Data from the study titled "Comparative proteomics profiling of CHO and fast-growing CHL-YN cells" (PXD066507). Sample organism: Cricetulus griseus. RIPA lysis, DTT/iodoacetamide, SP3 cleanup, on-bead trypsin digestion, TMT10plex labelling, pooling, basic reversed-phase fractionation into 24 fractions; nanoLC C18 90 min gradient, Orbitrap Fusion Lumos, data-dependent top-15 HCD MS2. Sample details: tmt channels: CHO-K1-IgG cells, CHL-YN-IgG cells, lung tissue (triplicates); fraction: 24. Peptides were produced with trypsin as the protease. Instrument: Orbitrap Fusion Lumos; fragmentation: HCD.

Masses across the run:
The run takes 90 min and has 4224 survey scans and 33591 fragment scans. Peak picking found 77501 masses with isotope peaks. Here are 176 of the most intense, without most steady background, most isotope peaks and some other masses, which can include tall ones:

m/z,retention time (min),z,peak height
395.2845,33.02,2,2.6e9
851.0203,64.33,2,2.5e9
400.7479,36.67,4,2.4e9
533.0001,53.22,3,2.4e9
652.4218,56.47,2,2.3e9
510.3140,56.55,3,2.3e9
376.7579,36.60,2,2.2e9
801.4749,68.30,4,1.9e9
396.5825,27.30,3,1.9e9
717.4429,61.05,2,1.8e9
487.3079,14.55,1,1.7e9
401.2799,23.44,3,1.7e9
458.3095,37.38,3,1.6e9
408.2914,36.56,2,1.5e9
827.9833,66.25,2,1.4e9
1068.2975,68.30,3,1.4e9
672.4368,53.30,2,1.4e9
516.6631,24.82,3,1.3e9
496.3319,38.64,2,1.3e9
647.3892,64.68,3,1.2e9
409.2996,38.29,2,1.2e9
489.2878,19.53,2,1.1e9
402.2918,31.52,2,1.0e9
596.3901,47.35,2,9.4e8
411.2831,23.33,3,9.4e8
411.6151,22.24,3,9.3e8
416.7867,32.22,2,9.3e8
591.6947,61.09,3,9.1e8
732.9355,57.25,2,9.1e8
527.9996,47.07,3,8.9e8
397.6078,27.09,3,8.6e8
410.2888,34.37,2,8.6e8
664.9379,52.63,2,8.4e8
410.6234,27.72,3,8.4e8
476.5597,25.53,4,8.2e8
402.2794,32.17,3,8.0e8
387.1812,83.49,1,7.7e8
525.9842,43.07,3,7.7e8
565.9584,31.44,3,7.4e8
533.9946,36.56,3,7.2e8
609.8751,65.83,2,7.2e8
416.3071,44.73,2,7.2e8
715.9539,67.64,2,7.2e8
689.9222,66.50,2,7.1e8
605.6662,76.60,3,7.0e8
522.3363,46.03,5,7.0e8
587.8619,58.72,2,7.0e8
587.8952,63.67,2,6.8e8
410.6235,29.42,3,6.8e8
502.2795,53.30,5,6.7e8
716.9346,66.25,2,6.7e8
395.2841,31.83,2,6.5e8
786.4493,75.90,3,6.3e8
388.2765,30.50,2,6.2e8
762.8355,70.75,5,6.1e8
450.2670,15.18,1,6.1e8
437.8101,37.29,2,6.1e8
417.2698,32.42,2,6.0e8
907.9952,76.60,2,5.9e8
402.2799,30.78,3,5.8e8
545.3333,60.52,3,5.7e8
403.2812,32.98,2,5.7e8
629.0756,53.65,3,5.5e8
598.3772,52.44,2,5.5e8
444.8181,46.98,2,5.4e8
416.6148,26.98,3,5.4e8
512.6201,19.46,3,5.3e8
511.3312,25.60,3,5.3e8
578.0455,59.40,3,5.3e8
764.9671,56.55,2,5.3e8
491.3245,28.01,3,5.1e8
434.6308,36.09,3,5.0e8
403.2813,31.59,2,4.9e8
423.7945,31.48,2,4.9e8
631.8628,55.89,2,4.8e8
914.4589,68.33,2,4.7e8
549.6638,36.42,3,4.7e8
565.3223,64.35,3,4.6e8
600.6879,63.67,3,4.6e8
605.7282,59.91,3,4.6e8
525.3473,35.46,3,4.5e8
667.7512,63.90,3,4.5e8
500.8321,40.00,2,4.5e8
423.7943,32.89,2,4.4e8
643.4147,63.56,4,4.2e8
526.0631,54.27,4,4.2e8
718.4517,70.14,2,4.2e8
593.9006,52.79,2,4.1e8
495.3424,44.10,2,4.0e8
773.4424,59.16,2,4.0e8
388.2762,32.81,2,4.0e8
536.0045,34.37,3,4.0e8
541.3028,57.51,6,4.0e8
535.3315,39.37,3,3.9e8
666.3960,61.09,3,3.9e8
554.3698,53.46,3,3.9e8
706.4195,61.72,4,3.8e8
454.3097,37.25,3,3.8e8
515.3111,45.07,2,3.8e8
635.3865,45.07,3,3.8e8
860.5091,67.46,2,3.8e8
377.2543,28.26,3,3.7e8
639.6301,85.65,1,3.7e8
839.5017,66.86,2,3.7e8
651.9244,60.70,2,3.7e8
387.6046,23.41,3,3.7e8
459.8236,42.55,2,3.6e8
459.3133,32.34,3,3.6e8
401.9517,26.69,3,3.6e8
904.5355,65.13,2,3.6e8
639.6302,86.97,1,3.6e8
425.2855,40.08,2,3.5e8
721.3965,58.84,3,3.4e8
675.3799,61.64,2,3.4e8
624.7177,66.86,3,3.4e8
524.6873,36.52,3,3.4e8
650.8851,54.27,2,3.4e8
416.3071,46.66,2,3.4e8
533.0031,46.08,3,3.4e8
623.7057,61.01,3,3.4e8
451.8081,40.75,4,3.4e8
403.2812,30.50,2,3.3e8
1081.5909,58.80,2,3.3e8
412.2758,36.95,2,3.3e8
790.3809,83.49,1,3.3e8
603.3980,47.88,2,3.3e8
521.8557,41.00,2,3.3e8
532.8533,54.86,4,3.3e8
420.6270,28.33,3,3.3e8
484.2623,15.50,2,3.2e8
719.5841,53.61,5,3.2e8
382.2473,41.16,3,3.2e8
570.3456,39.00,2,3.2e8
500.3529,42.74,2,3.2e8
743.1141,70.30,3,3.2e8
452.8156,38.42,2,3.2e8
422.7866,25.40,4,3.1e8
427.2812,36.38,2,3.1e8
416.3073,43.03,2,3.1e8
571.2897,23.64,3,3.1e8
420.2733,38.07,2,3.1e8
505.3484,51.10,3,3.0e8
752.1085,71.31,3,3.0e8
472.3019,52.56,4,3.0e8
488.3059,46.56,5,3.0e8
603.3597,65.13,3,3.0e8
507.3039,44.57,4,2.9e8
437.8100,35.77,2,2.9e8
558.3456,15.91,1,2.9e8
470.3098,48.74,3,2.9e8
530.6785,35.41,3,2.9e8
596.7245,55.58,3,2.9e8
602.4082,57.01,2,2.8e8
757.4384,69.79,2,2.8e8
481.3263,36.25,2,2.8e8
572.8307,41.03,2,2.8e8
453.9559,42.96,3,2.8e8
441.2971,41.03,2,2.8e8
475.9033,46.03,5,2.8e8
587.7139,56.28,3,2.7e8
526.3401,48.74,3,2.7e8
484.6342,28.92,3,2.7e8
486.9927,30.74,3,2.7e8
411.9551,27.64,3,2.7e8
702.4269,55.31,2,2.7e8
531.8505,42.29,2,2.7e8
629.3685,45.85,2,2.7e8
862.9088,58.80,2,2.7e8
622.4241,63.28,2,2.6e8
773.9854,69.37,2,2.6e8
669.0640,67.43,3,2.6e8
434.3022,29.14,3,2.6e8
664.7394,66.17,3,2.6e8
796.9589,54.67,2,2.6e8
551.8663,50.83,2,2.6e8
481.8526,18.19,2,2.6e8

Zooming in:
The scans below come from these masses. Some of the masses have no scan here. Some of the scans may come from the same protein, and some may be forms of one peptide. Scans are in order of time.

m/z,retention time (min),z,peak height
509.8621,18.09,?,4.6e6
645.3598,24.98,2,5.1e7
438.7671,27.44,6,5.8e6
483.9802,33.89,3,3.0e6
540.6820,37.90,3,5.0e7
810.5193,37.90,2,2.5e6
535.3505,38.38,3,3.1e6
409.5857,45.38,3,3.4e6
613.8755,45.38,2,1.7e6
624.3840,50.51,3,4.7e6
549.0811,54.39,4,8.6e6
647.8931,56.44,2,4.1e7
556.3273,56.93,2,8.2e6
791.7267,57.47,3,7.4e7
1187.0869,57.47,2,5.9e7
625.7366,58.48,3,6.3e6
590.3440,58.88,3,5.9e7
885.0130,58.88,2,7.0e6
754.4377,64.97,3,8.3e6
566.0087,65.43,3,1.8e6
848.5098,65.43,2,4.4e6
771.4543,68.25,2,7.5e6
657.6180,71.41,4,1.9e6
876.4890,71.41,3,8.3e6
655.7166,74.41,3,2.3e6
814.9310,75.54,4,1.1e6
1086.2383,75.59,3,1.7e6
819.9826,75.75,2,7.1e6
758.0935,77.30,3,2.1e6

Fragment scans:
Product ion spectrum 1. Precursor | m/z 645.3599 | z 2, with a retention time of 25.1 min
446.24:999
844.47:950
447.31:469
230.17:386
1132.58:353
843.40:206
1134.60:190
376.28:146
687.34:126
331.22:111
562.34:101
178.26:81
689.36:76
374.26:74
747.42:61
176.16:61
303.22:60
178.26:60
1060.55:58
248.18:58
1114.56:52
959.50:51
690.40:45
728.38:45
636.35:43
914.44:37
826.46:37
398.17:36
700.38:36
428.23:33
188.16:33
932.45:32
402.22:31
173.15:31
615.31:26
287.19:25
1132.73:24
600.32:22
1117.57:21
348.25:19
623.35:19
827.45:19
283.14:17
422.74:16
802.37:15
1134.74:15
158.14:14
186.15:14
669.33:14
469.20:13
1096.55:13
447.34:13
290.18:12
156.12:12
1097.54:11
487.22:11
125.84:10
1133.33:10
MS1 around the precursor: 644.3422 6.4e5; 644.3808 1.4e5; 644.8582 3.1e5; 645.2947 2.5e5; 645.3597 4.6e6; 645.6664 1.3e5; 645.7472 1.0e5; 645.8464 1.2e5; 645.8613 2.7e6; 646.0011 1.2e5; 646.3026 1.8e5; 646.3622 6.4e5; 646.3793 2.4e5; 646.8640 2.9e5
Annotated peaks: intact tag (230.17), int(PGQ) (283.14), a(1) (303.22), b(1) (331.22), y(1) (376.28), int(DPGQ) (398.17), y(6)(2+) (422.74), b(2)-18 (428.23), b(2) (446.24), y(2) (447.31), int(PGQDA) (469.20), y(3) (562.34), b(4) (600.32), precursor-18(2+) (636.35), y(4) (690.40), a(5) (700.38), b(5) (728.38), y(5) (747.42), y(6)-18 (826.46), y(6)-17 (827.45), b(6) (843.40), y(6) (844.47), b(7) (914.44), y(7) (959.50)
Putative peptide: (+229.16)-TDPGQDAK(+229.16)
Conf.: almost certain

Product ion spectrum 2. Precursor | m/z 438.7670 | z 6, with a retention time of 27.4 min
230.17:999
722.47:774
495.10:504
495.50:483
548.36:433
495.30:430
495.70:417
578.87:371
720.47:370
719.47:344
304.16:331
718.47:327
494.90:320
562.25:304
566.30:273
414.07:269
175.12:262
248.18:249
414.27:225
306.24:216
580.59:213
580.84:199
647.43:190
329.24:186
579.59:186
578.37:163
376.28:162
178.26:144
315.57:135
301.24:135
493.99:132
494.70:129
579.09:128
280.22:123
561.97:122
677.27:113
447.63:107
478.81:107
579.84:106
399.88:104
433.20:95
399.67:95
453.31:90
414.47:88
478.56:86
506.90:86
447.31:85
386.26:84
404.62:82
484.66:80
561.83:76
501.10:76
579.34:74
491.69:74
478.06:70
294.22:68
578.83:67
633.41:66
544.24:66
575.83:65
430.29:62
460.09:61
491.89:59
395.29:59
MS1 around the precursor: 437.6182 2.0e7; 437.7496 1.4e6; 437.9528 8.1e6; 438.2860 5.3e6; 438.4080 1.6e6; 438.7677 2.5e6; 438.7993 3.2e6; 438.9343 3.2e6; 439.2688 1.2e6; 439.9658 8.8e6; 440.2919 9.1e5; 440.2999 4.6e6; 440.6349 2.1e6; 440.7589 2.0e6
Annotated peaks: y(1) (175.12), intact tag (230.17), b(1)(2+) (294.22), y(2) (304.16), b(2)(3+) (315.57), b(5)(3+) (404.62), y(3) (433.20), b(6)(3+) (447.63), y(4)-18 (544.24), y(12)(3+) (561.97), y(4) (562.25), y(7)(2+) (566.30), y(5) (677.27)
Putative peptide: (+229.16)-K(+229.16)K(+229.16)PLGERPK(+229.16)DEEER
Conf.: almost certain

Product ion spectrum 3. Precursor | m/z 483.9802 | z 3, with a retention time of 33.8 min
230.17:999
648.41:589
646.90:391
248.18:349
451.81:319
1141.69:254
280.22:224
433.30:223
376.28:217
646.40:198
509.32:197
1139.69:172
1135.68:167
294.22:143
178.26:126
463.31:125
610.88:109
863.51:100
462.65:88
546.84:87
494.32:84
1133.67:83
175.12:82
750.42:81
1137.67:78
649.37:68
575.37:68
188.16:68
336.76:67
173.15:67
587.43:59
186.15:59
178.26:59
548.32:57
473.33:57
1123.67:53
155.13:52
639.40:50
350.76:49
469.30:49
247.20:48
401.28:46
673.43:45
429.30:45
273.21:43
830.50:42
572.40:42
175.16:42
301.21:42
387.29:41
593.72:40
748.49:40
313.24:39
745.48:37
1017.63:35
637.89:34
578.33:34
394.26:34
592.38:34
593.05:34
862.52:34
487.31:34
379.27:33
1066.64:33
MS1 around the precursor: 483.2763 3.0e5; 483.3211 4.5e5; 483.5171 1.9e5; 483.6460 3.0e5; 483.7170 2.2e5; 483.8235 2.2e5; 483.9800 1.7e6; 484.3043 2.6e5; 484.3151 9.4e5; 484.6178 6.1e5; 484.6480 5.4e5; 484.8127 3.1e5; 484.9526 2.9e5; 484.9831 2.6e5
Annotated peaks: intact tag (230.17), b(1)(2+) (294.22), b(2)(2+) (350.76), y(1) (376.28), b(3)(2+) (401.28), y(2) (433.30), b(4)(2+) (451.81), b(5)(2+) (509.32), y(3) (548.32), b(1) (587.43), y(4) (649.37), y(5) (750.42), y(6) (863.51), b(5) (1017.63)
Putative peptide: (+229.16)-K(+229.16)LTTDGK(+229.16)
Conf.: almost certain

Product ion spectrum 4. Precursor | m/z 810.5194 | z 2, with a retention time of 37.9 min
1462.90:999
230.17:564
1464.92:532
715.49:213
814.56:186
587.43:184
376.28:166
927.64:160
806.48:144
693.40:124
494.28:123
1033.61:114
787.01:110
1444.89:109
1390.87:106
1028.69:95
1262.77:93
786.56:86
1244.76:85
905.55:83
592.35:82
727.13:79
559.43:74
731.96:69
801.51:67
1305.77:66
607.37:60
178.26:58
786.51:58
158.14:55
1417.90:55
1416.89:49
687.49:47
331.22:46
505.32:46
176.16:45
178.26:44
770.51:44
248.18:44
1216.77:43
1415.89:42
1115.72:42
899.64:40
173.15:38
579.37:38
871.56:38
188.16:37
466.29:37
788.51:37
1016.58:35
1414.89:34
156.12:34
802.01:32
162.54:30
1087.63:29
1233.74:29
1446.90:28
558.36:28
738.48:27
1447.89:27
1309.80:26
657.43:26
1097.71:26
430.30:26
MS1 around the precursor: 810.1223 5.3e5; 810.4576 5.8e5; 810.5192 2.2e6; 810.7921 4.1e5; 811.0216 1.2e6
Annotated peaks: intact tag (230.17), y(1) (376.28), y(2) (505.32), b(6)(2+) (558.36), a(1) (559.43), b(1) (587.43), y(3) (592.35), a(2) (687.49), y(4) (693.40), b(2) (715.49), a(3) (786.56), precursor-18(2+) (801.51), precursor-17(2+) (802.01), y(5) (806.48), b(3) (814.56), a(4) (899.64), y(6) (905.55), b(4) (927.64), y(7)-17 (1016.58), b(5) (1028.69), y(7) (1033.61), b(6)-18 (1097.71), b(6) (1115.72), a(7) (1216.77), b(7) (1244.76)
Putative peptide: (+229.16)-K(+229.16)QVLTSEK(+229.16)
Conf.: almost certain

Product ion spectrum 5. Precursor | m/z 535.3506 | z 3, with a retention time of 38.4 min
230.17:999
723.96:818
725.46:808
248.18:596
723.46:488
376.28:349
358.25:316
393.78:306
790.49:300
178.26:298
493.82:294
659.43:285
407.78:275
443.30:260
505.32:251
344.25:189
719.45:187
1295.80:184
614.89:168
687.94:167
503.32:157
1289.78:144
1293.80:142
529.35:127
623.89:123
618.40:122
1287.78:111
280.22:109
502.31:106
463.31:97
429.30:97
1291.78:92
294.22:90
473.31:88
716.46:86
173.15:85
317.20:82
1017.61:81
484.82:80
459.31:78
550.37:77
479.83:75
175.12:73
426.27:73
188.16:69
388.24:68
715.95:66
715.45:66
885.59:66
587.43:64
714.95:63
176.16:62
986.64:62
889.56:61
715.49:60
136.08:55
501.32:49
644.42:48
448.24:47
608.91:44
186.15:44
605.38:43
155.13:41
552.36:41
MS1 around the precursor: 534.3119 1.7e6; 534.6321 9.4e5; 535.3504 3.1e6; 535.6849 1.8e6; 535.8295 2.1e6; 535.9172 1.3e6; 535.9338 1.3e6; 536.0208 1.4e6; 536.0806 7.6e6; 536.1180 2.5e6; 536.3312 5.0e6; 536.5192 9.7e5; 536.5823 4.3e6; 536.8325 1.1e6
Annotated peaks: intact tag (230.17), b(1)(2+) (294.22), b(2)(2+) (358.25), y(1) (376.28), b(3)(2+) (407.78), b(4)(2+) (443.30), b(5)-18(2+) (484.82), b(5)(2+) (493.82), y(2) (505.32), precursor-18(3+) (529.35), b(6)(2+) (550.37), b(1) (587.43), b(7)(2+) (614.89), y(3) (618.40), b(2) (715.49), y(4) (719.45), y(5) (790.49), b(4) (885.59), y(6) (889.56), b(5) (986.64), y(7) (1017.61)
Putative peptide: (+229.16)-K(+229.16)QVATIEK(+229.16)
Conf.: almost certain

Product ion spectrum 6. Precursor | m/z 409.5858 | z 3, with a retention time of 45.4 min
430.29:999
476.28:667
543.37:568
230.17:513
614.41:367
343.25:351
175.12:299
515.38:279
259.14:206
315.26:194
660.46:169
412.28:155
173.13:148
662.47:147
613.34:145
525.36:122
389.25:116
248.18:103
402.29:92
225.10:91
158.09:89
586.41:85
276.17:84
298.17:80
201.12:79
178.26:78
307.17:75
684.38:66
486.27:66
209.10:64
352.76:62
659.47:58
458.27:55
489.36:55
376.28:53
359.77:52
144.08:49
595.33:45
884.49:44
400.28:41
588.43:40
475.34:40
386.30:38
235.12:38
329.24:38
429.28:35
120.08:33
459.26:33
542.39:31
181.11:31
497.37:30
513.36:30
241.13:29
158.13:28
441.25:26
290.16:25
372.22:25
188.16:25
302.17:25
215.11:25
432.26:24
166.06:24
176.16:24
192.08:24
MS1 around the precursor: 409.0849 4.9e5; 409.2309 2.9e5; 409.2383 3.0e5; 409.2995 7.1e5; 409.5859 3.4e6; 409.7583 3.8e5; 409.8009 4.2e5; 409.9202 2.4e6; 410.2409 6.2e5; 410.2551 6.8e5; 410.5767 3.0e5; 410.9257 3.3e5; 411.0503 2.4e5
Annotated peaks: y(1)-17 (158.09), int(SL-28) (173.13), y(1) (175.12), int(AH-28) (181.11), int(SL) (201.12), int(AH) (209.10), int(HS) (225.10), intact tag (230.17), y(2)-17 (259.14), y(2) (276.17), y(5)-18(2+) (298.17), int(SLT) (302.17), y(5)(2+) (307.17), a(1) (315.26), b(1) (343.25), y(3)-17 (372.22), y(3) (389.25), a(2) (402.29), b(2)-18 (412.28), b(2) (430.29), y(4)-18 (458.27), y(4)-17 (459.26), y(4) (476.28), a(3) (515.38), b(3)-18 (525.36), b(3) (543.37), a(4) (586.41), y(5)-18 (595.33), y(5) (613.34), b(4) (614.41), y(6) (684.38), y(8) (884.49)
Putative peptide: (+229.16)-ISLAHSLTR
Conf.: almost certain

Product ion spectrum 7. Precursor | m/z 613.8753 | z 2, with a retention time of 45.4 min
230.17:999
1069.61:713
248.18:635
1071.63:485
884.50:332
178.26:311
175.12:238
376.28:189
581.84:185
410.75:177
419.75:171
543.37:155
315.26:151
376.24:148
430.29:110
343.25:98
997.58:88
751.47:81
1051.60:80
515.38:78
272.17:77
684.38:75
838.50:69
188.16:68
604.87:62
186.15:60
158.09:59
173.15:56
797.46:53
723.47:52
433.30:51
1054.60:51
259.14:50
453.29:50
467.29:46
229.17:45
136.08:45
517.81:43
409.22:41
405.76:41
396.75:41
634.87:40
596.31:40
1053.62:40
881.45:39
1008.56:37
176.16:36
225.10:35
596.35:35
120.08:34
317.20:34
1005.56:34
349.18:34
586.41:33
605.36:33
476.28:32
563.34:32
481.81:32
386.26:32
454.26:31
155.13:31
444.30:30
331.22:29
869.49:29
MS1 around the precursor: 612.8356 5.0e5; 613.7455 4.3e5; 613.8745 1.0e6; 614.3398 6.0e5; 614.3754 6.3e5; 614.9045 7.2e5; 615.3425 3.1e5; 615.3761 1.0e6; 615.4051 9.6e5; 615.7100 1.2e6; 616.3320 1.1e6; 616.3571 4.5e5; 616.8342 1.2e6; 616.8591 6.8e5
Same neutral mass as scan 6, in a different charge state and at about the same time. Recurring here: that scan's b(1), b(2), b(3), y(1), y(4), y(6) and y(8).
Annotated peaks: y(1)-17 (158.09), y(1) (175.12), intact tag (230.17), y(2)-17 (259.14), a(1) (315.26), b(1) (343.25), b(5)(2+) (376.24), int(SLAH) (409.22), b(6)-18(2+) (410.75), b(6)(2+) (419.75), b(2) (430.29), b(7)-18(2+) (467.29), y(4) (476.28), a(3) (515.38), b(8)-18(2+) (517.81), b(3) (543.37), y(5)-17 (596.31), precursor-18(2+) (604.87), precursor-17(2+) (605.36), y(6) (684.38), a(5) (723.47), b(5) (751.47), y(7) (797.46), b(6) (838.50), y(8) (884.50)
Putative peptide: (+229.16)-ISLAHSLTR
Conf.: almost certain

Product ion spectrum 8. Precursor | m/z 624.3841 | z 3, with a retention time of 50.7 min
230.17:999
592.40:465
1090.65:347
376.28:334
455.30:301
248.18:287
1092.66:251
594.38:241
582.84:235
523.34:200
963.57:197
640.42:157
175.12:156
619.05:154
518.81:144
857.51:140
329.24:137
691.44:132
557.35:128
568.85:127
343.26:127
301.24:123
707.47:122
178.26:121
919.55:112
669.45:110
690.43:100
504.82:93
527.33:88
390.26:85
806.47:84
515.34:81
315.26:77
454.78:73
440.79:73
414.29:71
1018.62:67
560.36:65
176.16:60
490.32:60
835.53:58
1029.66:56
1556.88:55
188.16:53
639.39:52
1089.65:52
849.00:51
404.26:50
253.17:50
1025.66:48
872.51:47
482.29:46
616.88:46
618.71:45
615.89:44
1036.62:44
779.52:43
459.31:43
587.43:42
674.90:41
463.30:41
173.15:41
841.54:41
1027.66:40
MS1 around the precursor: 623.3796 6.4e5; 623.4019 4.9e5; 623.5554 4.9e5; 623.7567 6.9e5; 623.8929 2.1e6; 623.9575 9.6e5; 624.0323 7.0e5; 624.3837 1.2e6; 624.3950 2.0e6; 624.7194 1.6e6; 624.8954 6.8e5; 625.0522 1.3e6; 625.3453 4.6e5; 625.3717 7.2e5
Annotated peaks: intact tag (230.17), y(1) (376.28), b(3)(2+) (404.26), b(4)(2+) (454.78), b(5)(2+) (518.81), y(2) (523.34), b(6)(2+) (582.84), b(1) (587.43), y(3) (594.38), precursor-17(3+) (618.71), b(7)(2+) (639.39), b(8)(2+) (674.90), y(4)-17 (690.43), y(4) (707.47), a(3) (779.52), y(5) (835.53), b(5)-18 (1018.62), b(5) (1036.62)
Putative peptide: (+229.16)-K(+229.16)GYTQQLAFK(+229.16)
Conf.: almost certain

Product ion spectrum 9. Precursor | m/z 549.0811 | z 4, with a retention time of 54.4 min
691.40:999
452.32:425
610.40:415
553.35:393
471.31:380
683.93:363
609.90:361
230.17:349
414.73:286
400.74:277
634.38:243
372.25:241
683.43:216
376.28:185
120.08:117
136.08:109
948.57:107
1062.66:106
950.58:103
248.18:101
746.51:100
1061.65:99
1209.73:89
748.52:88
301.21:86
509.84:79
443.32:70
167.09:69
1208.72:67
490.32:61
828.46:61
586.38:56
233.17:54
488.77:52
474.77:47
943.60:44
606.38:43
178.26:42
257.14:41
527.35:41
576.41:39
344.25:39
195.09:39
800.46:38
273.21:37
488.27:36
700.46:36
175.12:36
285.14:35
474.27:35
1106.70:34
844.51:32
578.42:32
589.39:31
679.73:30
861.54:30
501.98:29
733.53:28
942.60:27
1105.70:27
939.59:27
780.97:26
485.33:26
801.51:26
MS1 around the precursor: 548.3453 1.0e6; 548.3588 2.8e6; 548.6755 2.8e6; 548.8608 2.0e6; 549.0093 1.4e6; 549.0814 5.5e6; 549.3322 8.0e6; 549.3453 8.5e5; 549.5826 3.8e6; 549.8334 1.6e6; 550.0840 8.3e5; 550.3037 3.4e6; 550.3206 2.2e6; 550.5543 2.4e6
Annotated peaks: F immonium (120.08), Y immonium (136.08), int(GH-28) (167.09), int(GH) (195.09), intact tag (230.17), int(HF-28) (257.14), a(1) (273.21), int(HF) (285.14), b(1) (301.21), a(2) (344.25), b(2) (372.25), y(1) (376.28), b(6)(2+) (414.73), a(3) (443.32), y(4)(2+) (452.32), b(3) (471.31), b(7)(2+) (488.27), y(5)(2+) (509.84), y(6)(2+) (553.35), a(4) (606.38), y(7)(2+) (609.90), y(7)(2+) isotope (610.40), b(4) (634.38), y(8)(2+) (683.43), b(5) (691.40), y(2) (733.53), a(6) (800.46), b(6) (828.46), y(6) (1105.70), y(6) isotope (1106.70)
Putative peptide: (+229.16)-AAVYGHFISDGIK(+229.16)K(+229.16)
Conf.: almost certain

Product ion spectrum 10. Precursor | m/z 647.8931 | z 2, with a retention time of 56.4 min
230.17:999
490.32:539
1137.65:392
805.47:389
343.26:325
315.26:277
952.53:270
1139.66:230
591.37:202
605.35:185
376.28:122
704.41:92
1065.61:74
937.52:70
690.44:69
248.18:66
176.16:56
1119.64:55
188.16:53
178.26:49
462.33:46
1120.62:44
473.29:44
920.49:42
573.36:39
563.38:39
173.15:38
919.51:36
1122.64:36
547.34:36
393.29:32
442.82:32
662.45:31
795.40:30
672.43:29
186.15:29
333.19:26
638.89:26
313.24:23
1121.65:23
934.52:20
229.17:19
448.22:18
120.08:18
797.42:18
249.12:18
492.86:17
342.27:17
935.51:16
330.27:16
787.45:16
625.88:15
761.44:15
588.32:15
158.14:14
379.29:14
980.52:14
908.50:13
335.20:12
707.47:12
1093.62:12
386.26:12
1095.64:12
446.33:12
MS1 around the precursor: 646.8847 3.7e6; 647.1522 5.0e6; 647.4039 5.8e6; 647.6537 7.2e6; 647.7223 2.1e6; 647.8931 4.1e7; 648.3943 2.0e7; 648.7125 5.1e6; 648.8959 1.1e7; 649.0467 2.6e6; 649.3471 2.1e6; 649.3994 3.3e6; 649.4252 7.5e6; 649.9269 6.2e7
Annotated peaks: F immonium (120.08), intact tag (230.17), int(FT) (249.12), a(1) (315.26), b(1) (343.26), y(1) (376.28), a(2) (462.33), y(2)-17 (473.29), b(2) (490.32), a(3) (563.38), b(3)-18 (573.36), y(3)-17 (588.32), b(3) (591.37), y(3) (605.35), precursor-18(2+) (638.89), a(4) (662.45), b(4)-18 (672.43), b(4) (690.44), y(4) (704.41), b(5)-18 (787.45), b(5) (805.47), b(6) (919.51), y(6)-18 (934.52), y(6)-17 (935.51), y(6) (952.53)
Putative peptide: (+229.16)-IFTVDNK(+229.16)
Conf.: almost certain

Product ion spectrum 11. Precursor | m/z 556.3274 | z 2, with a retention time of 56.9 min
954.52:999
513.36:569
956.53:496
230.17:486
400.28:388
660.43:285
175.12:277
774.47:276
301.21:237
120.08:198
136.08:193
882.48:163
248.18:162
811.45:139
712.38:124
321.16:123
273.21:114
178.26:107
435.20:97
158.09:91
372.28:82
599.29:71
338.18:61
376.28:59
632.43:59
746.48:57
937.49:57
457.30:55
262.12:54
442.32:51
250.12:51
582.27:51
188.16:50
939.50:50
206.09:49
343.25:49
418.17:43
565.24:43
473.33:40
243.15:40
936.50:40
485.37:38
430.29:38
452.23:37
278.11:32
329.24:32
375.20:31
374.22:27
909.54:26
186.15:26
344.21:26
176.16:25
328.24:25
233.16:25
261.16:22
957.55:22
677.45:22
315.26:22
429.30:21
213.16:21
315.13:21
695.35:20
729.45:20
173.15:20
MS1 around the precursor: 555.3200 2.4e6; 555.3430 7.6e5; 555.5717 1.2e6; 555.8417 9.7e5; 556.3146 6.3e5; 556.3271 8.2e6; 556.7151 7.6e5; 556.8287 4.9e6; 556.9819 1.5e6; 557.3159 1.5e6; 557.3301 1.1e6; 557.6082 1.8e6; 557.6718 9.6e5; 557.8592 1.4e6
Annotated peaks: F immonium (120.08), Y immonium (136.08), y(1)-17 (158.09), y(1) (175.12), int(VL) (213.16), intact tag (230.17), int(LF-28) (233.16), int(NY-28) (250.12), int(LF) (261.16), int(FN) (262.12), a(1) (273.21), int(NY) (278.11), b(1) (301.21), y(2)-17 (321.16), y(2) (338.18), a(2) (372.28), int(LFN) (375.20), b(2) (400.28), y(3)-17 (435.20), y(3) (452.23), a(3) (485.37), b(3) (513.36), y(4)-17 (582.27), y(4) (599.29), a(4) (632.43), b(4) (660.43), y(5)-17 (695.35), y(5) (712.38), a(5) (746.48), b(5) (774.47), y(6) (811.45)
Putative peptide: (+229.16)-AVLFNYR
Conf.: almost certain

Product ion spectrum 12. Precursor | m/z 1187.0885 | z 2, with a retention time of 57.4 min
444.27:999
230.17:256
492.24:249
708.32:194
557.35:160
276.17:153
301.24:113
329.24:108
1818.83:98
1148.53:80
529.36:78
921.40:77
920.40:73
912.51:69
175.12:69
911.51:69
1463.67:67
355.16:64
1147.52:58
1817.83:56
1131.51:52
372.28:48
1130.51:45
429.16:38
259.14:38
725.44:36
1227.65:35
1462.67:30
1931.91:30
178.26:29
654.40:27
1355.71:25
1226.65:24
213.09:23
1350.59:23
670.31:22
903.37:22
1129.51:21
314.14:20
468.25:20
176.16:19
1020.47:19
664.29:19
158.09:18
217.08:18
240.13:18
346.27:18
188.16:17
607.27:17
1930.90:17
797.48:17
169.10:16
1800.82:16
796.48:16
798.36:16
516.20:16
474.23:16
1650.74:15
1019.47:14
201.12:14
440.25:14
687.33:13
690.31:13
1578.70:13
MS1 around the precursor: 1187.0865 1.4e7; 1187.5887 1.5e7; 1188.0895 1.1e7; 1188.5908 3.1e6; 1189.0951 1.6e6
Annotated peaks: y(1)-17 (158.09), int(PA) (169.10), y(1) (175.12), int(LS) (201.12), int(PD) (213.09), int(DT) (217.08), intact tag (230.17), int(PAA) (240.13), y(2)-17 (259.14), y(2) (276.17), a(1) (301.24), int(PDT) (314.14), b(1) (329.24), int(PAAD) (355.16), int(PDTD) (429.16), b(2) (444.27), int(PAADL) (468.25), y(4)-18 (474.23), y(4) (492.24), int(PDTDS) (516.20), a(3) (529.36), b(3) (557.35), y(5) (607.27), b(4) (654.40), y(6)-18 (690.31), y(6) (708.32), b(5) (725.44), b(6) (796.48), y(8)-17 (903.37), b(7) (911.51), b(7) isotope (912.51), y(8) (920.40), y(8) isotope (921.40), y(9) (1019.47), y(10)-18 (1129.51), y(10)-17 (1130.51), y(10)-17 isotope (1131.51), y(10) (1147.52), y(10) isotope (1148.53), b(10) (1226.65), b(10) isotope (1227.65), y(13) (1462.67)
Putative peptide: (+229.16)-VDIPAADLSDQVPDTDSETR
Conf.: almost certain

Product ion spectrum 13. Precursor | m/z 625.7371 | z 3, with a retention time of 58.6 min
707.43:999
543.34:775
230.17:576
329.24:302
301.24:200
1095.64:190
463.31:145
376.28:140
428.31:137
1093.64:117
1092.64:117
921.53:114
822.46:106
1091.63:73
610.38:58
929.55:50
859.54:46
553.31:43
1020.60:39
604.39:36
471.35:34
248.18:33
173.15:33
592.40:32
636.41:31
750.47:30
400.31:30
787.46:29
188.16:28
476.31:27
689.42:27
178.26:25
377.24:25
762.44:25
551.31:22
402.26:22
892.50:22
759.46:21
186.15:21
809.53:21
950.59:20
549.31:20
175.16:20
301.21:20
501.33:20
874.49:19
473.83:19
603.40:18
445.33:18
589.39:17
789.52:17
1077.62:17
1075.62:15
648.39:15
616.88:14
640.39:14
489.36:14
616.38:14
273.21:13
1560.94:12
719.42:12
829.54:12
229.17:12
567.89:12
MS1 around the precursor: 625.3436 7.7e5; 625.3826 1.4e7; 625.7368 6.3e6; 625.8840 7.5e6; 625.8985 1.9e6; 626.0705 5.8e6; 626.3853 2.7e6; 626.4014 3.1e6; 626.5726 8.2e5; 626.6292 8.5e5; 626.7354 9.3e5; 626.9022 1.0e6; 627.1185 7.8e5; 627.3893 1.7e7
Annotated peaks: intact tag (230.17), y(1) (376.28), b(1) (377.24), b(4)(2+) (473.83), b(2) (476.31), b(3) (589.39), y(2) (604.39), b(7)(2+) (636.41), y(3) (719.42), b(8)(2+) (750.47), y(5) (929.55)
Putative peptide: (+229.16)-FVIK(+229.16)PIDK(+100.02)K(+229.16)
Conf.: about even

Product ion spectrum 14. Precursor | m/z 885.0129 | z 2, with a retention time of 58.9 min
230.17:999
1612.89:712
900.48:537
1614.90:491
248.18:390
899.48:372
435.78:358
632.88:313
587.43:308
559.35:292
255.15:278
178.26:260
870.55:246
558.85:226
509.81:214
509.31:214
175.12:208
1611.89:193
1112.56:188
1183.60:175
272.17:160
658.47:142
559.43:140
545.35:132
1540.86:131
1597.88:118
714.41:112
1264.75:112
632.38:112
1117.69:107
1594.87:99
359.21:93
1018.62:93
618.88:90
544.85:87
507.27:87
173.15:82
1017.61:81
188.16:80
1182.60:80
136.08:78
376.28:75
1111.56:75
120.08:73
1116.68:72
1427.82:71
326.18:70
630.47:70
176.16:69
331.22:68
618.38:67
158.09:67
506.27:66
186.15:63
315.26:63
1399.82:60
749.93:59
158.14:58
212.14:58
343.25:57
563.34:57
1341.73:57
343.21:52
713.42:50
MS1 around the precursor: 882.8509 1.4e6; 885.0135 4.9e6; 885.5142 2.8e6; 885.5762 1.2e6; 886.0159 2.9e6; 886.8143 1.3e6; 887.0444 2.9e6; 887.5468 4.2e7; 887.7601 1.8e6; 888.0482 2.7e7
Annotated peaks: F immonium (120.08), Y immonium (136.08), y(1)-17 (158.09), y(1) (175.12), intact tag (230.17), y(2)-17 (255.15), y(2) (272.17), y(3)-17 (326.18), y(3) (343.21), y(4) (506.27), b(5)(2+) (509.31), b(5)(2+) isotope (509.81), b(6)(2+) (558.85), b(6)(2+) isotope (559.35), a(1) (559.43), b(1) (587.43), a(2) (630.47), b(7)(2+) (632.38), b(2) (658.47), b(4) (870.55), y(7) (899.48), b(5) (1017.61), b(5) isotope (1018.62), y(9) (1111.56), b(6) (1116.68), y(10) (1182.60)
Putative peptide: (+229.16)-K(+229.16)APDFVFYAPR
Conf.: almost certain

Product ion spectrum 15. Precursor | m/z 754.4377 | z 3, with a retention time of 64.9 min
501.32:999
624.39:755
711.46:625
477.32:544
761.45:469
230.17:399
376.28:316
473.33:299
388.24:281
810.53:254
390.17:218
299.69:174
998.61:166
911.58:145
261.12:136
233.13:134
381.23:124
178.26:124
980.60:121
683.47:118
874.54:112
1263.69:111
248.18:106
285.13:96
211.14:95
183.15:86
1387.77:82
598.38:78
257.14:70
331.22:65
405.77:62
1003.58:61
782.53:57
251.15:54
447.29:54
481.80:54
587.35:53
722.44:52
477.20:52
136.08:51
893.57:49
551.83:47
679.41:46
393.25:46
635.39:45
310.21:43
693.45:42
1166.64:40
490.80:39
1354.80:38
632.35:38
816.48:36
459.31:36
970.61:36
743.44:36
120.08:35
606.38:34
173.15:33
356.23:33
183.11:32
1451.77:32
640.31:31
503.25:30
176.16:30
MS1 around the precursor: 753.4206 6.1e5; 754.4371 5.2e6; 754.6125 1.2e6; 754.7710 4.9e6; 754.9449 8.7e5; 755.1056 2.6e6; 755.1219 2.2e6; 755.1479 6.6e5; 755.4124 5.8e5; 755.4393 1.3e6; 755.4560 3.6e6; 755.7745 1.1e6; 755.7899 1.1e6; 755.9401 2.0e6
Annotated peaks: F immonium (120.08), Y immonium (136.08), int(IP-28) (183.15), int(IP) (211.14), intact tag (230.17), int(PY-28) (233.13), int(IH) (251.15), int(HF-28) (257.14), int(PY) (261.12), int(HF) (285.13), int(PIV) (310.21), b(1) (331.22), y(1) (376.28), y(4)(2+) (381.23), b(2) (388.24), int(PYE) (390.17), y(2)-18 (459.31), a(3) (473.33), int(SPYE) (477.20), y(2) (477.32), b(3) (501.32), int(PYEI) (503.25), b(4) (598.38), y(3)-18 (606.38), y(3) (624.39), y(8)(2+) (632.35), int(PYEIH) (640.31), a(5) (683.47), b(5)-18 (693.45), b(5) (711.46), y(4)-18 (743.44), y(4) (761.45), a(6) (782.53), b(6) (810.53), y(5) (874.54), b(7)-18 (893.57), b(7) (911.58), a(8) (970.61), b(8)-18 (980.60), b(8) (998.61), y(6) (1003.58), y(7) (1166.64), y(8) (1263.69), b(11) (1387.77), y(10) (1451.77)
Putative peptide: (+229.16)-TGIPIVTSPYEIHFTK(+229.16)
Conf.: almost certain

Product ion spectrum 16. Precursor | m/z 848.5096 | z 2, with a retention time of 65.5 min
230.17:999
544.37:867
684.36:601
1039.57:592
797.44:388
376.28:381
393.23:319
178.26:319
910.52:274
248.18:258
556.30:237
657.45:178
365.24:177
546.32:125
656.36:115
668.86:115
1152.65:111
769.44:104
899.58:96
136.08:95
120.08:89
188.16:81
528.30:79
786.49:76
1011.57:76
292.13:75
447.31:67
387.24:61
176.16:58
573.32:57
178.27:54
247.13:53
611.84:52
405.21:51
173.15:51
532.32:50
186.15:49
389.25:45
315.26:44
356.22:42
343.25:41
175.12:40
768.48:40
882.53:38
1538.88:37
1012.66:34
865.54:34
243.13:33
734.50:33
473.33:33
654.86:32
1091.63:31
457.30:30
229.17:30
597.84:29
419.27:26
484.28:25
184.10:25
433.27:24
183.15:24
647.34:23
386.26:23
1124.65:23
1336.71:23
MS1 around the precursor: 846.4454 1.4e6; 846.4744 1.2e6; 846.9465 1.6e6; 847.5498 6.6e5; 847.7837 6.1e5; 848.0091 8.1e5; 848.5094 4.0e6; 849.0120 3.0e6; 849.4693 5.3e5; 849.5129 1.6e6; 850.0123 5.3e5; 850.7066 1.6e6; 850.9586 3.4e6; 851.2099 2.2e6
Annotated peaks: Y immonium (136.08), intact tag (230.17), int(IE) (243.13), int(YQ) (292.13), int(IIE) (356.22), a(1) (365.24), y(1) (376.28), b(1) (393.23), int(YQI) (405.21), y(2) (447.31), int(QIIE) (484.28), a(2) (528.30), y(3) (544.37), b(2) (556.30), a(3) (656.36), y(4) (657.45), b(3) (684.36), y(5)-18 (768.48), a(4) (769.44), y(5) (786.49), b(4) (797.44), a(5) (882.53), y(6) (899.58), b(5) (910.52), a(6) (1011.57), y(7) (1012.66), b(6) (1039.57), a(7) (1124.65), b(7) (1152.65)
Putative peptide: (+229.16)-YYQIIEIPAK(+229.16)
Conf.: almost certain

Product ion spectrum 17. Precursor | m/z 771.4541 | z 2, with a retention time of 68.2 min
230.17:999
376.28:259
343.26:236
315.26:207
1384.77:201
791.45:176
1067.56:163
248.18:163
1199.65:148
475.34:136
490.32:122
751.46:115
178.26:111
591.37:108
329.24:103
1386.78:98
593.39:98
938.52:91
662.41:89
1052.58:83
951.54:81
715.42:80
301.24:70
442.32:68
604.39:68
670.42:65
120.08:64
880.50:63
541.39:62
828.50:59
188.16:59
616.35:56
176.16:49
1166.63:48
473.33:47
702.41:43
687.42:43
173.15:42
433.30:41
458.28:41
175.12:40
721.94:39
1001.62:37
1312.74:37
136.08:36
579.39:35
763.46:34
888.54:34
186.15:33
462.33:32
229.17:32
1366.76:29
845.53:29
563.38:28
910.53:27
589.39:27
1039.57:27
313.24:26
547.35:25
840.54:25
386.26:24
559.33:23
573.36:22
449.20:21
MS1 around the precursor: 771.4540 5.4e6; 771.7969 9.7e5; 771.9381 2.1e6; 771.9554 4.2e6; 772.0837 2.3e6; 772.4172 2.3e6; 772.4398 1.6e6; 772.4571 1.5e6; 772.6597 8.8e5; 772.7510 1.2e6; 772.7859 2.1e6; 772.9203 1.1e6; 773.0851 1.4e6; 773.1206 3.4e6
Annotated peaks: F immonium (120.08), intact tag (230.17), a(1) (315.26), b(1) (343.26), y(1) (376.28), int(FTAE) (449.20), a(2) (462.33), y(2) (475.34), b(2) (490.32), a(3) (563.38), b(3)-18 (573.36), b(3) (591.37), y(3) (604.39), b(4) (662.41), y(4) (751.46), a(5) (763.46), b(5) (791.45), y(5) (880.50), a(6) (910.53), b(6) (938.52), y(6) (951.54), a(7) (1039.57), y(7) (1052.58), b(7) (1067.56), b(8) (1166.63), y(8) (1199.65)
Putative peptide: (+229.16)-IFTAEFEVK(+229.16)
Conf.: almost certain

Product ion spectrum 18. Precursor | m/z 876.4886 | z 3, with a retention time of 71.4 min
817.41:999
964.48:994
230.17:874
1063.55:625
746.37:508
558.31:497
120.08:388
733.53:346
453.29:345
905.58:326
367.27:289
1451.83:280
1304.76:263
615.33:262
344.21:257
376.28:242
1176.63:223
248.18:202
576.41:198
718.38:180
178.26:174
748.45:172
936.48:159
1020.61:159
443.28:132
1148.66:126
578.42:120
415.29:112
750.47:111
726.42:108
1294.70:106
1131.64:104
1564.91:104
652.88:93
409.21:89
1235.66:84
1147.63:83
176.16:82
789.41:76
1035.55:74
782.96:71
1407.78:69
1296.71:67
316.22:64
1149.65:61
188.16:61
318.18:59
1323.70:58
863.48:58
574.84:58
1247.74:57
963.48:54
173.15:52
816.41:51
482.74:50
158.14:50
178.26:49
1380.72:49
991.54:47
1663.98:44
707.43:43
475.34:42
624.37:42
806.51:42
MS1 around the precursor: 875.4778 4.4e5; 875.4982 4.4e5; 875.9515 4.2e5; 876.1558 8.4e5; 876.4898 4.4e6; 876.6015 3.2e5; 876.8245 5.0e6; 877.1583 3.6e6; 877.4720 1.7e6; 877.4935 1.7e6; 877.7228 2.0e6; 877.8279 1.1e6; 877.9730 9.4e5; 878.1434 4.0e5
Annotated peaks: F immonium (120.08), intact tag (230.17), a(1) (316.22), int(AFV) (318.18), b(1) (344.21), y(2)(2+) (367.27), y(1) (376.28), a(2) (415.29), b(2) (443.28), y(4)(2+) (453.29), b(3) (558.31), y(6)(2+) (574.84), b(4) (615.33), y(7)(2+) (624.37), y(8)(2+) (652.88), a(5) (718.38), y(9)(2+) (726.42), y(2) (733.53), b(5) (746.37), y(10)(2+) (782.96), a(6) (789.41), b(6) (817.41), y(4) (905.58), a(7) (936.48), b(7) (964.48), y(5) (1020.61), a(8) (1035.55), b(8) (1063.55), y(6)-17 (1131.64), y(6) (1148.66), b(9) (1176.63), y(7) (1247.74), y(8) (1304.76), b(10) (1323.70), b(11) (1380.72), y(9) (1451.83), y(10) (1564.91), y(11) (1663.98)
Putative peptide: (+229.16)-NVDGMAFVIFGVQDGDK(+229.16)K(+229.16)
Conf.: almost certain

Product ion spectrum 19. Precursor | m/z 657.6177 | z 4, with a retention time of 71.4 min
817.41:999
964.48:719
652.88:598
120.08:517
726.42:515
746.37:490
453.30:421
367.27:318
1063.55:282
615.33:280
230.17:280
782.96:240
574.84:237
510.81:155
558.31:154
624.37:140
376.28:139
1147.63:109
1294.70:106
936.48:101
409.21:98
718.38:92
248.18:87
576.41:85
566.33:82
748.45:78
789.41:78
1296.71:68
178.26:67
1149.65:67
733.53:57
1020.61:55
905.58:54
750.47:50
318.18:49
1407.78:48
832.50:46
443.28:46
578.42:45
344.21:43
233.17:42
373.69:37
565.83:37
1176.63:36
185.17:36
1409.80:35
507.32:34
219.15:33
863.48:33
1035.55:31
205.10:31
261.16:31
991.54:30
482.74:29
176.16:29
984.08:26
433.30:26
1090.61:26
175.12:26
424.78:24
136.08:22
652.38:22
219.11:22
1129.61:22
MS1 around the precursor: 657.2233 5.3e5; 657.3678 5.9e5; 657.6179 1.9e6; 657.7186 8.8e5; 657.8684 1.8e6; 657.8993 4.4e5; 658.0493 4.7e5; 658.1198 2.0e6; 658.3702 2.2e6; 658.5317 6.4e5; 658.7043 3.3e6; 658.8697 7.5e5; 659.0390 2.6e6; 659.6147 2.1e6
Same neutral mass as scan 18, in a different charge state and at about the same time. Recurring here: that scan's y(4), y(4)(2+), y(5), y(6)(2+), y(7)(2+), y(8)(2+), y(9)(2+) and y(10)(2+).
Annotated peaks: F immonium (120.08), int(FG) (205.10), int(AF) (219.11), intact tag (230.17), int(IF-28) (233.17), int(IF) (261.16), int(AFV) (318.18), b(1) (344.21), y(2)(2+) (367.27), y(1) (376.28), y(3)(2+) (424.78), b(2) (443.28), y(4)(2+) (453.30), y(5)(2+) (510.81), b(3) (558.31), y(6)-18(2+) (565.83), y(6)-17(2+) (566.33), y(6)(2+) (574.84), b(4) (615.33), y(7)(2+) (624.37), y(8)(2+) (652.88), a(5) (718.38), y(9)(2+) (726.42), y(2) (733.53), b(5) (746.37), y(10)(2+) (782.96), a(6) (789.41), b(6) (817.41), y(11)(2+) (832.50), y(4) (905.58), a(7) (936.48), b(7) (964.48), y(5) (1020.61), a(8) (1035.55), b(8) (1063.55), b(9) (1176.63)
Putative peptide: (+229.16)-NVDGMAFVIFGVQDGDK(+229.16)K(+229.16)
Conf.: almost certain

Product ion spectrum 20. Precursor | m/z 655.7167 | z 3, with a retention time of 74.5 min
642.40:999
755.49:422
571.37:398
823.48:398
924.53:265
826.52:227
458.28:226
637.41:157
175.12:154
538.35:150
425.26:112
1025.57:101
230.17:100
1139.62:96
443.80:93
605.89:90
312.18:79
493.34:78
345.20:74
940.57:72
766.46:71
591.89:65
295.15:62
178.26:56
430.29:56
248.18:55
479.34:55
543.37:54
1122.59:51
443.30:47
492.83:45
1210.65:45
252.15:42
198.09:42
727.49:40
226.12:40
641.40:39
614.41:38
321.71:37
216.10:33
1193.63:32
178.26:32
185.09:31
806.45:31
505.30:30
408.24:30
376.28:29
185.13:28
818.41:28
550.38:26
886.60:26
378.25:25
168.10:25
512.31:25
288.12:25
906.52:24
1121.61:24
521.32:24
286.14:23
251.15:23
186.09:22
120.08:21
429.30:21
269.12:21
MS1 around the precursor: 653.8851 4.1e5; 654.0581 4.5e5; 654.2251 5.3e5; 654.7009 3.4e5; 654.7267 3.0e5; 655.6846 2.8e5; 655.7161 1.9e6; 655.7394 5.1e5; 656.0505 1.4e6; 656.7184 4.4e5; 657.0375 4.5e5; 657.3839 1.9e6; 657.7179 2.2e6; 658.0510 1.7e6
Annotated peaks: y(1) (175.12), int(IA) (185.13), int(AN) (186.09), int(NT-18) (198.09), int(NT) (216.10), intact tag (230.17), int(LH) (251.15), int(GEV) (286.14), int(TGE) (288.12), y(2)-17 (295.15), y(2) (312.18), b(1) (345.20), y(3)-17 (408.24), y(3) (425.26), a(2) (430.29), b(2) (458.28), y(4)-17 (521.32), y(4) (538.35), a(3) (543.37), b(3) (571.37), a(4) (614.41), y(5) (637.41), b(4) (642.40), a(5) (727.49), b(5) (755.49), y(6) (766.46), y(7)-17 (806.45), y(7) (823.48), b(6) (826.52), y(8)-18 (906.52), y(8) (924.53), b(7) (940.57), y(9) (1025.57), y(10)-18 (1121.61), y(10)-17 (1122.59), y(10) (1139.62), y(11)-17 (1193.63), y(11) (1210.65)
Putative peptide: (+229.16)-DLIALANTTGEVLLHR
Conf.: almost certain

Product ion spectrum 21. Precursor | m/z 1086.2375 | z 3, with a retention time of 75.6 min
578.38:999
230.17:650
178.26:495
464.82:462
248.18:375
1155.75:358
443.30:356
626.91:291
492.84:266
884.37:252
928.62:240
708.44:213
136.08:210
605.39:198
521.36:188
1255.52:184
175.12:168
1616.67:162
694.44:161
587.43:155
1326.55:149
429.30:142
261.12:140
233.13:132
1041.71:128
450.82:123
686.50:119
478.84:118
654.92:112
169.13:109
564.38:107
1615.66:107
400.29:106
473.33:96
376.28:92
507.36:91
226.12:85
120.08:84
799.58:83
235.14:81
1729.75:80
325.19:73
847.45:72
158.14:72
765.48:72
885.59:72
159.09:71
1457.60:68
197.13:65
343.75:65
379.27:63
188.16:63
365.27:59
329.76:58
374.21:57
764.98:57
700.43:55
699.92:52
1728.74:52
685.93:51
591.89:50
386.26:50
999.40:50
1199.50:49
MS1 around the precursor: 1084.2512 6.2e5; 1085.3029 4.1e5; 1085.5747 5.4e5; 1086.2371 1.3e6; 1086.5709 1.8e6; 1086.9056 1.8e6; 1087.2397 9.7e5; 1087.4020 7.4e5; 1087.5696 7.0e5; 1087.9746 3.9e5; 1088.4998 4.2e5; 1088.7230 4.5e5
Annotated peaks: F immonium (120.08), Y immonium (136.08), W immonium (159.09), y(1) (175.12), intact tag (230.17), int(PY-28) (233.13), int(PY) (261.12), int(INP) (325.19), b(2)(2+) (343.75), int(PYL) (374.21), b(3)(2+) (400.29), b(4)(2+) (464.82), b(5)(2+) (521.36), b(6)(2+) (578.38), b(1) (587.43), b(7)(2+) (626.91), b(2) (686.50), b(8)-17(2+) (699.92), b(8)-17(2+) isotope (700.43), b(8)(2+) (708.44), b(9)(2+) (764.98), b(9)(2+) isotope (765.48), b(3) (799.58), y(6) (884.37), b(4) (928.62), y(7) (999.40), b(5) (1041.71), b(6) (1155.75), y(11) (1255.52), y(12) (1326.55), y(13) (1457.60), y(15) (1615.66), y(15) isotope (1616.67), y(16) (1728.74), y(16) isotope (1729.75)
Putative peptide: (+229.16)-K(+229.16)VIEINPYLLGTMAGGAADC(+57.02)SFWER
Conf.: almost certain

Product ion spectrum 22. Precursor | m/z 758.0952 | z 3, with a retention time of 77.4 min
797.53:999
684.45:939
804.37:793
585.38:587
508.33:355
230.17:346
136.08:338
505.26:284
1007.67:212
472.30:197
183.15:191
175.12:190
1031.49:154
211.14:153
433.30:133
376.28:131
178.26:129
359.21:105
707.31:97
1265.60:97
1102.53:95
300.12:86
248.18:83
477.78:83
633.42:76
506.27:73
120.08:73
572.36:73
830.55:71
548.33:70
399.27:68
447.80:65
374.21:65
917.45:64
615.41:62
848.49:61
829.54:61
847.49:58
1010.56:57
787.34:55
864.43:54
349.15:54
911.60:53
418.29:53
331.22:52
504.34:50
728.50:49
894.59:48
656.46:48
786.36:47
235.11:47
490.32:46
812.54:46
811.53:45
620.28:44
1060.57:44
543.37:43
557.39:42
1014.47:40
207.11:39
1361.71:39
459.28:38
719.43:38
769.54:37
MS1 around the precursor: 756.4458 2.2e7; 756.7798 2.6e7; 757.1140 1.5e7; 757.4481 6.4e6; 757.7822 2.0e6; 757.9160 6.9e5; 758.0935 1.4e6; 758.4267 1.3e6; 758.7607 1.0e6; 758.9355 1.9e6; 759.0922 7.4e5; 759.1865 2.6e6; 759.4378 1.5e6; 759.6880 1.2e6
Annotated peaks: Y immonium (136.08), y(1) (175.12), int(LP-28) (183.15), int(YA-28) (207.11), int(LP) (211.14), intact tag (230.17), int(YA) (235.11), int(PSD) (300.12), a(1) (331.22), int(YAN) (349.15), b(1) (359.21), int(PIY) (374.21), b(2) (472.30), y(4) (505.26), a(3) (557.39), b(3) (585.38), y(5) (620.28), a(4) (656.46), b(4) (684.45), y(6) (707.31), a(5) (769.54), y(7)-18 (786.36), y(7)-17 (787.34), b(5) (797.53), y(7) (804.37), b(6) (894.59), y(8) (917.45), b(7) (1007.67), y(9)-17 (1014.47), y(9) (1031.49), y(10) (1102.53), y(11) (1265.60)
Putative peptide: (+229.16)-ELLVLPIYANLPSDMQAR
Conf.: almost certain

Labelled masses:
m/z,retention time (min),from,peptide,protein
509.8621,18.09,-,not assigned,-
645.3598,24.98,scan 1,(+229.16)-TDPGQDAK(+229.16),Complement C3 (A0A8C2LJN1)
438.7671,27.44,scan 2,(+229.16)-K(+229.16)K(+229.16)PLGERPK(+229.16)DEEER,Larp7
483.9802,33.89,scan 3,(+229.16)-K(+229.16)LTTDGK(+229.16),Larp7
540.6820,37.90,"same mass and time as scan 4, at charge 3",(+229.16)-K(+229.16)QVLTSEK(+229.16),Complement C3 (A0A8C2LJN1)
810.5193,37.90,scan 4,(+229.16)-K(+229.16)QVLTSEK(+229.16),Complement C3 (A0A8C2LJN1)
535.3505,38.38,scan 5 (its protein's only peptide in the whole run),(+229.16)-K(+229.16)QVATIEK(+229.16),Taok3 (rests on one peptide)
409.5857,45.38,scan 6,(+229.16)-ISLAHSLTR,Complement C3 (A0A8C2LJN1)
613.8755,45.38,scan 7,(+229.16)-ISLAHSLTR,Complement C3 (A0A8C2LJN1)
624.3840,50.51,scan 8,(+229.16)-K(+229.16)GYTQQLAFK(+229.16),Complement C3 (A0A8C2LJN1)
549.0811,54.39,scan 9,(+229.16)-AAVYGHFISDGIK(+229.16)K(+229.16),Complement C3 (A0A8C2LJN1)
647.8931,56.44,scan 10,(+229.16)-IFTVDNK(+229.16),Complement C3 (A0A8C2LJN1)
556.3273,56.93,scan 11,(+229.16)-AVLFNYR,Complement C3 (A0A8C2LJN1)
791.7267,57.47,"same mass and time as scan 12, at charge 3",(+229.16)-VDIPAADLSDQVPDTDSETR,Complement C3 (A0A8C2LJN1)
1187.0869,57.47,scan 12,(+229.16)-VDIPAADLSDQVPDTDSETR,Complement C3 (A0A8C2LJN1)
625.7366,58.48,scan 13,(+229.16)-FVIK(+229.16)PIDK(+100.02)K(+229.16) (only a guess),"Msn, if the peptide is right"
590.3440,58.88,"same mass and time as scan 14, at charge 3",(+229.16)-K(+229.16)APDFVFYAPR,Msn
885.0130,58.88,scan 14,(+229.16)-K(+229.16)APDFVFYAPR,Msn
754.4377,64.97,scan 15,(+229.16)-TGIPIVTSPYEIHFTK(+229.16),Complement C3 (A0A8C2LJN1)
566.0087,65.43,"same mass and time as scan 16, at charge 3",(+229.16)-YYQIIEIPAK(+229.16),Complement C3 (A0A8C2LJN1)
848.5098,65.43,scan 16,(+229.16)-YYQIIEIPAK(+229.16),Complement C3 (A0A8C2LJN1)
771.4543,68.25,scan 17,(+229.16)-IFTAEFEVK(+229.16),Complement C3 (A0A8C2LJN1)
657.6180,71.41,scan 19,(+229.16)-NVDGMAFVIFGVQDGDK(+229.16)K(+229.16),Complement C3 (A0A8C2LJN1)
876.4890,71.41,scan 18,(+229.16)-NVDGMAFVIFGVQDGDK(+229.16)K(+229.16),Complement C3 (A0A8C2LJN1)
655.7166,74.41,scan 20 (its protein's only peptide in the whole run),(+229.16)-DLIALANTTGEVLLHR,Anapc4 (rests on one peptide)
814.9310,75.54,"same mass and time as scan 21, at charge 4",(+229.16)-K(+229.16)VIEINPYLLGTMAGGAADC(+57.02)SFWER,Psmb5
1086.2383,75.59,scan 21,(+229.16)-K(+229.16)VIEINPYLLGTMAGGAADC(+57.02)SFWER,Psmb5
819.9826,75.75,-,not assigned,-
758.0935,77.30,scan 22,(+229.16)-ELLVLPIYANLPSDMQAR,RNA helicase (A0A061II28)

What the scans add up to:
- Scans 1, 4, 6, 7, 8, 9, 10, 11, 12, 15, 16, 17, 18 and 19: 12 peptides of Complement C3 (C3, A0A8C2LJN1). These scans cover residues 68-75, 150-156, 218-226, 265-291, 345-360, 479-486, 850-856, 883-892, 915-928, 961-980 and 1052-1061 of its 1666 residues.
- Scans 2 and 3: 2 peptides of La-related protein 7 (Larp7, A0A061IM88). These scans cover residues 77-83 and 107-120 of its 579 residues.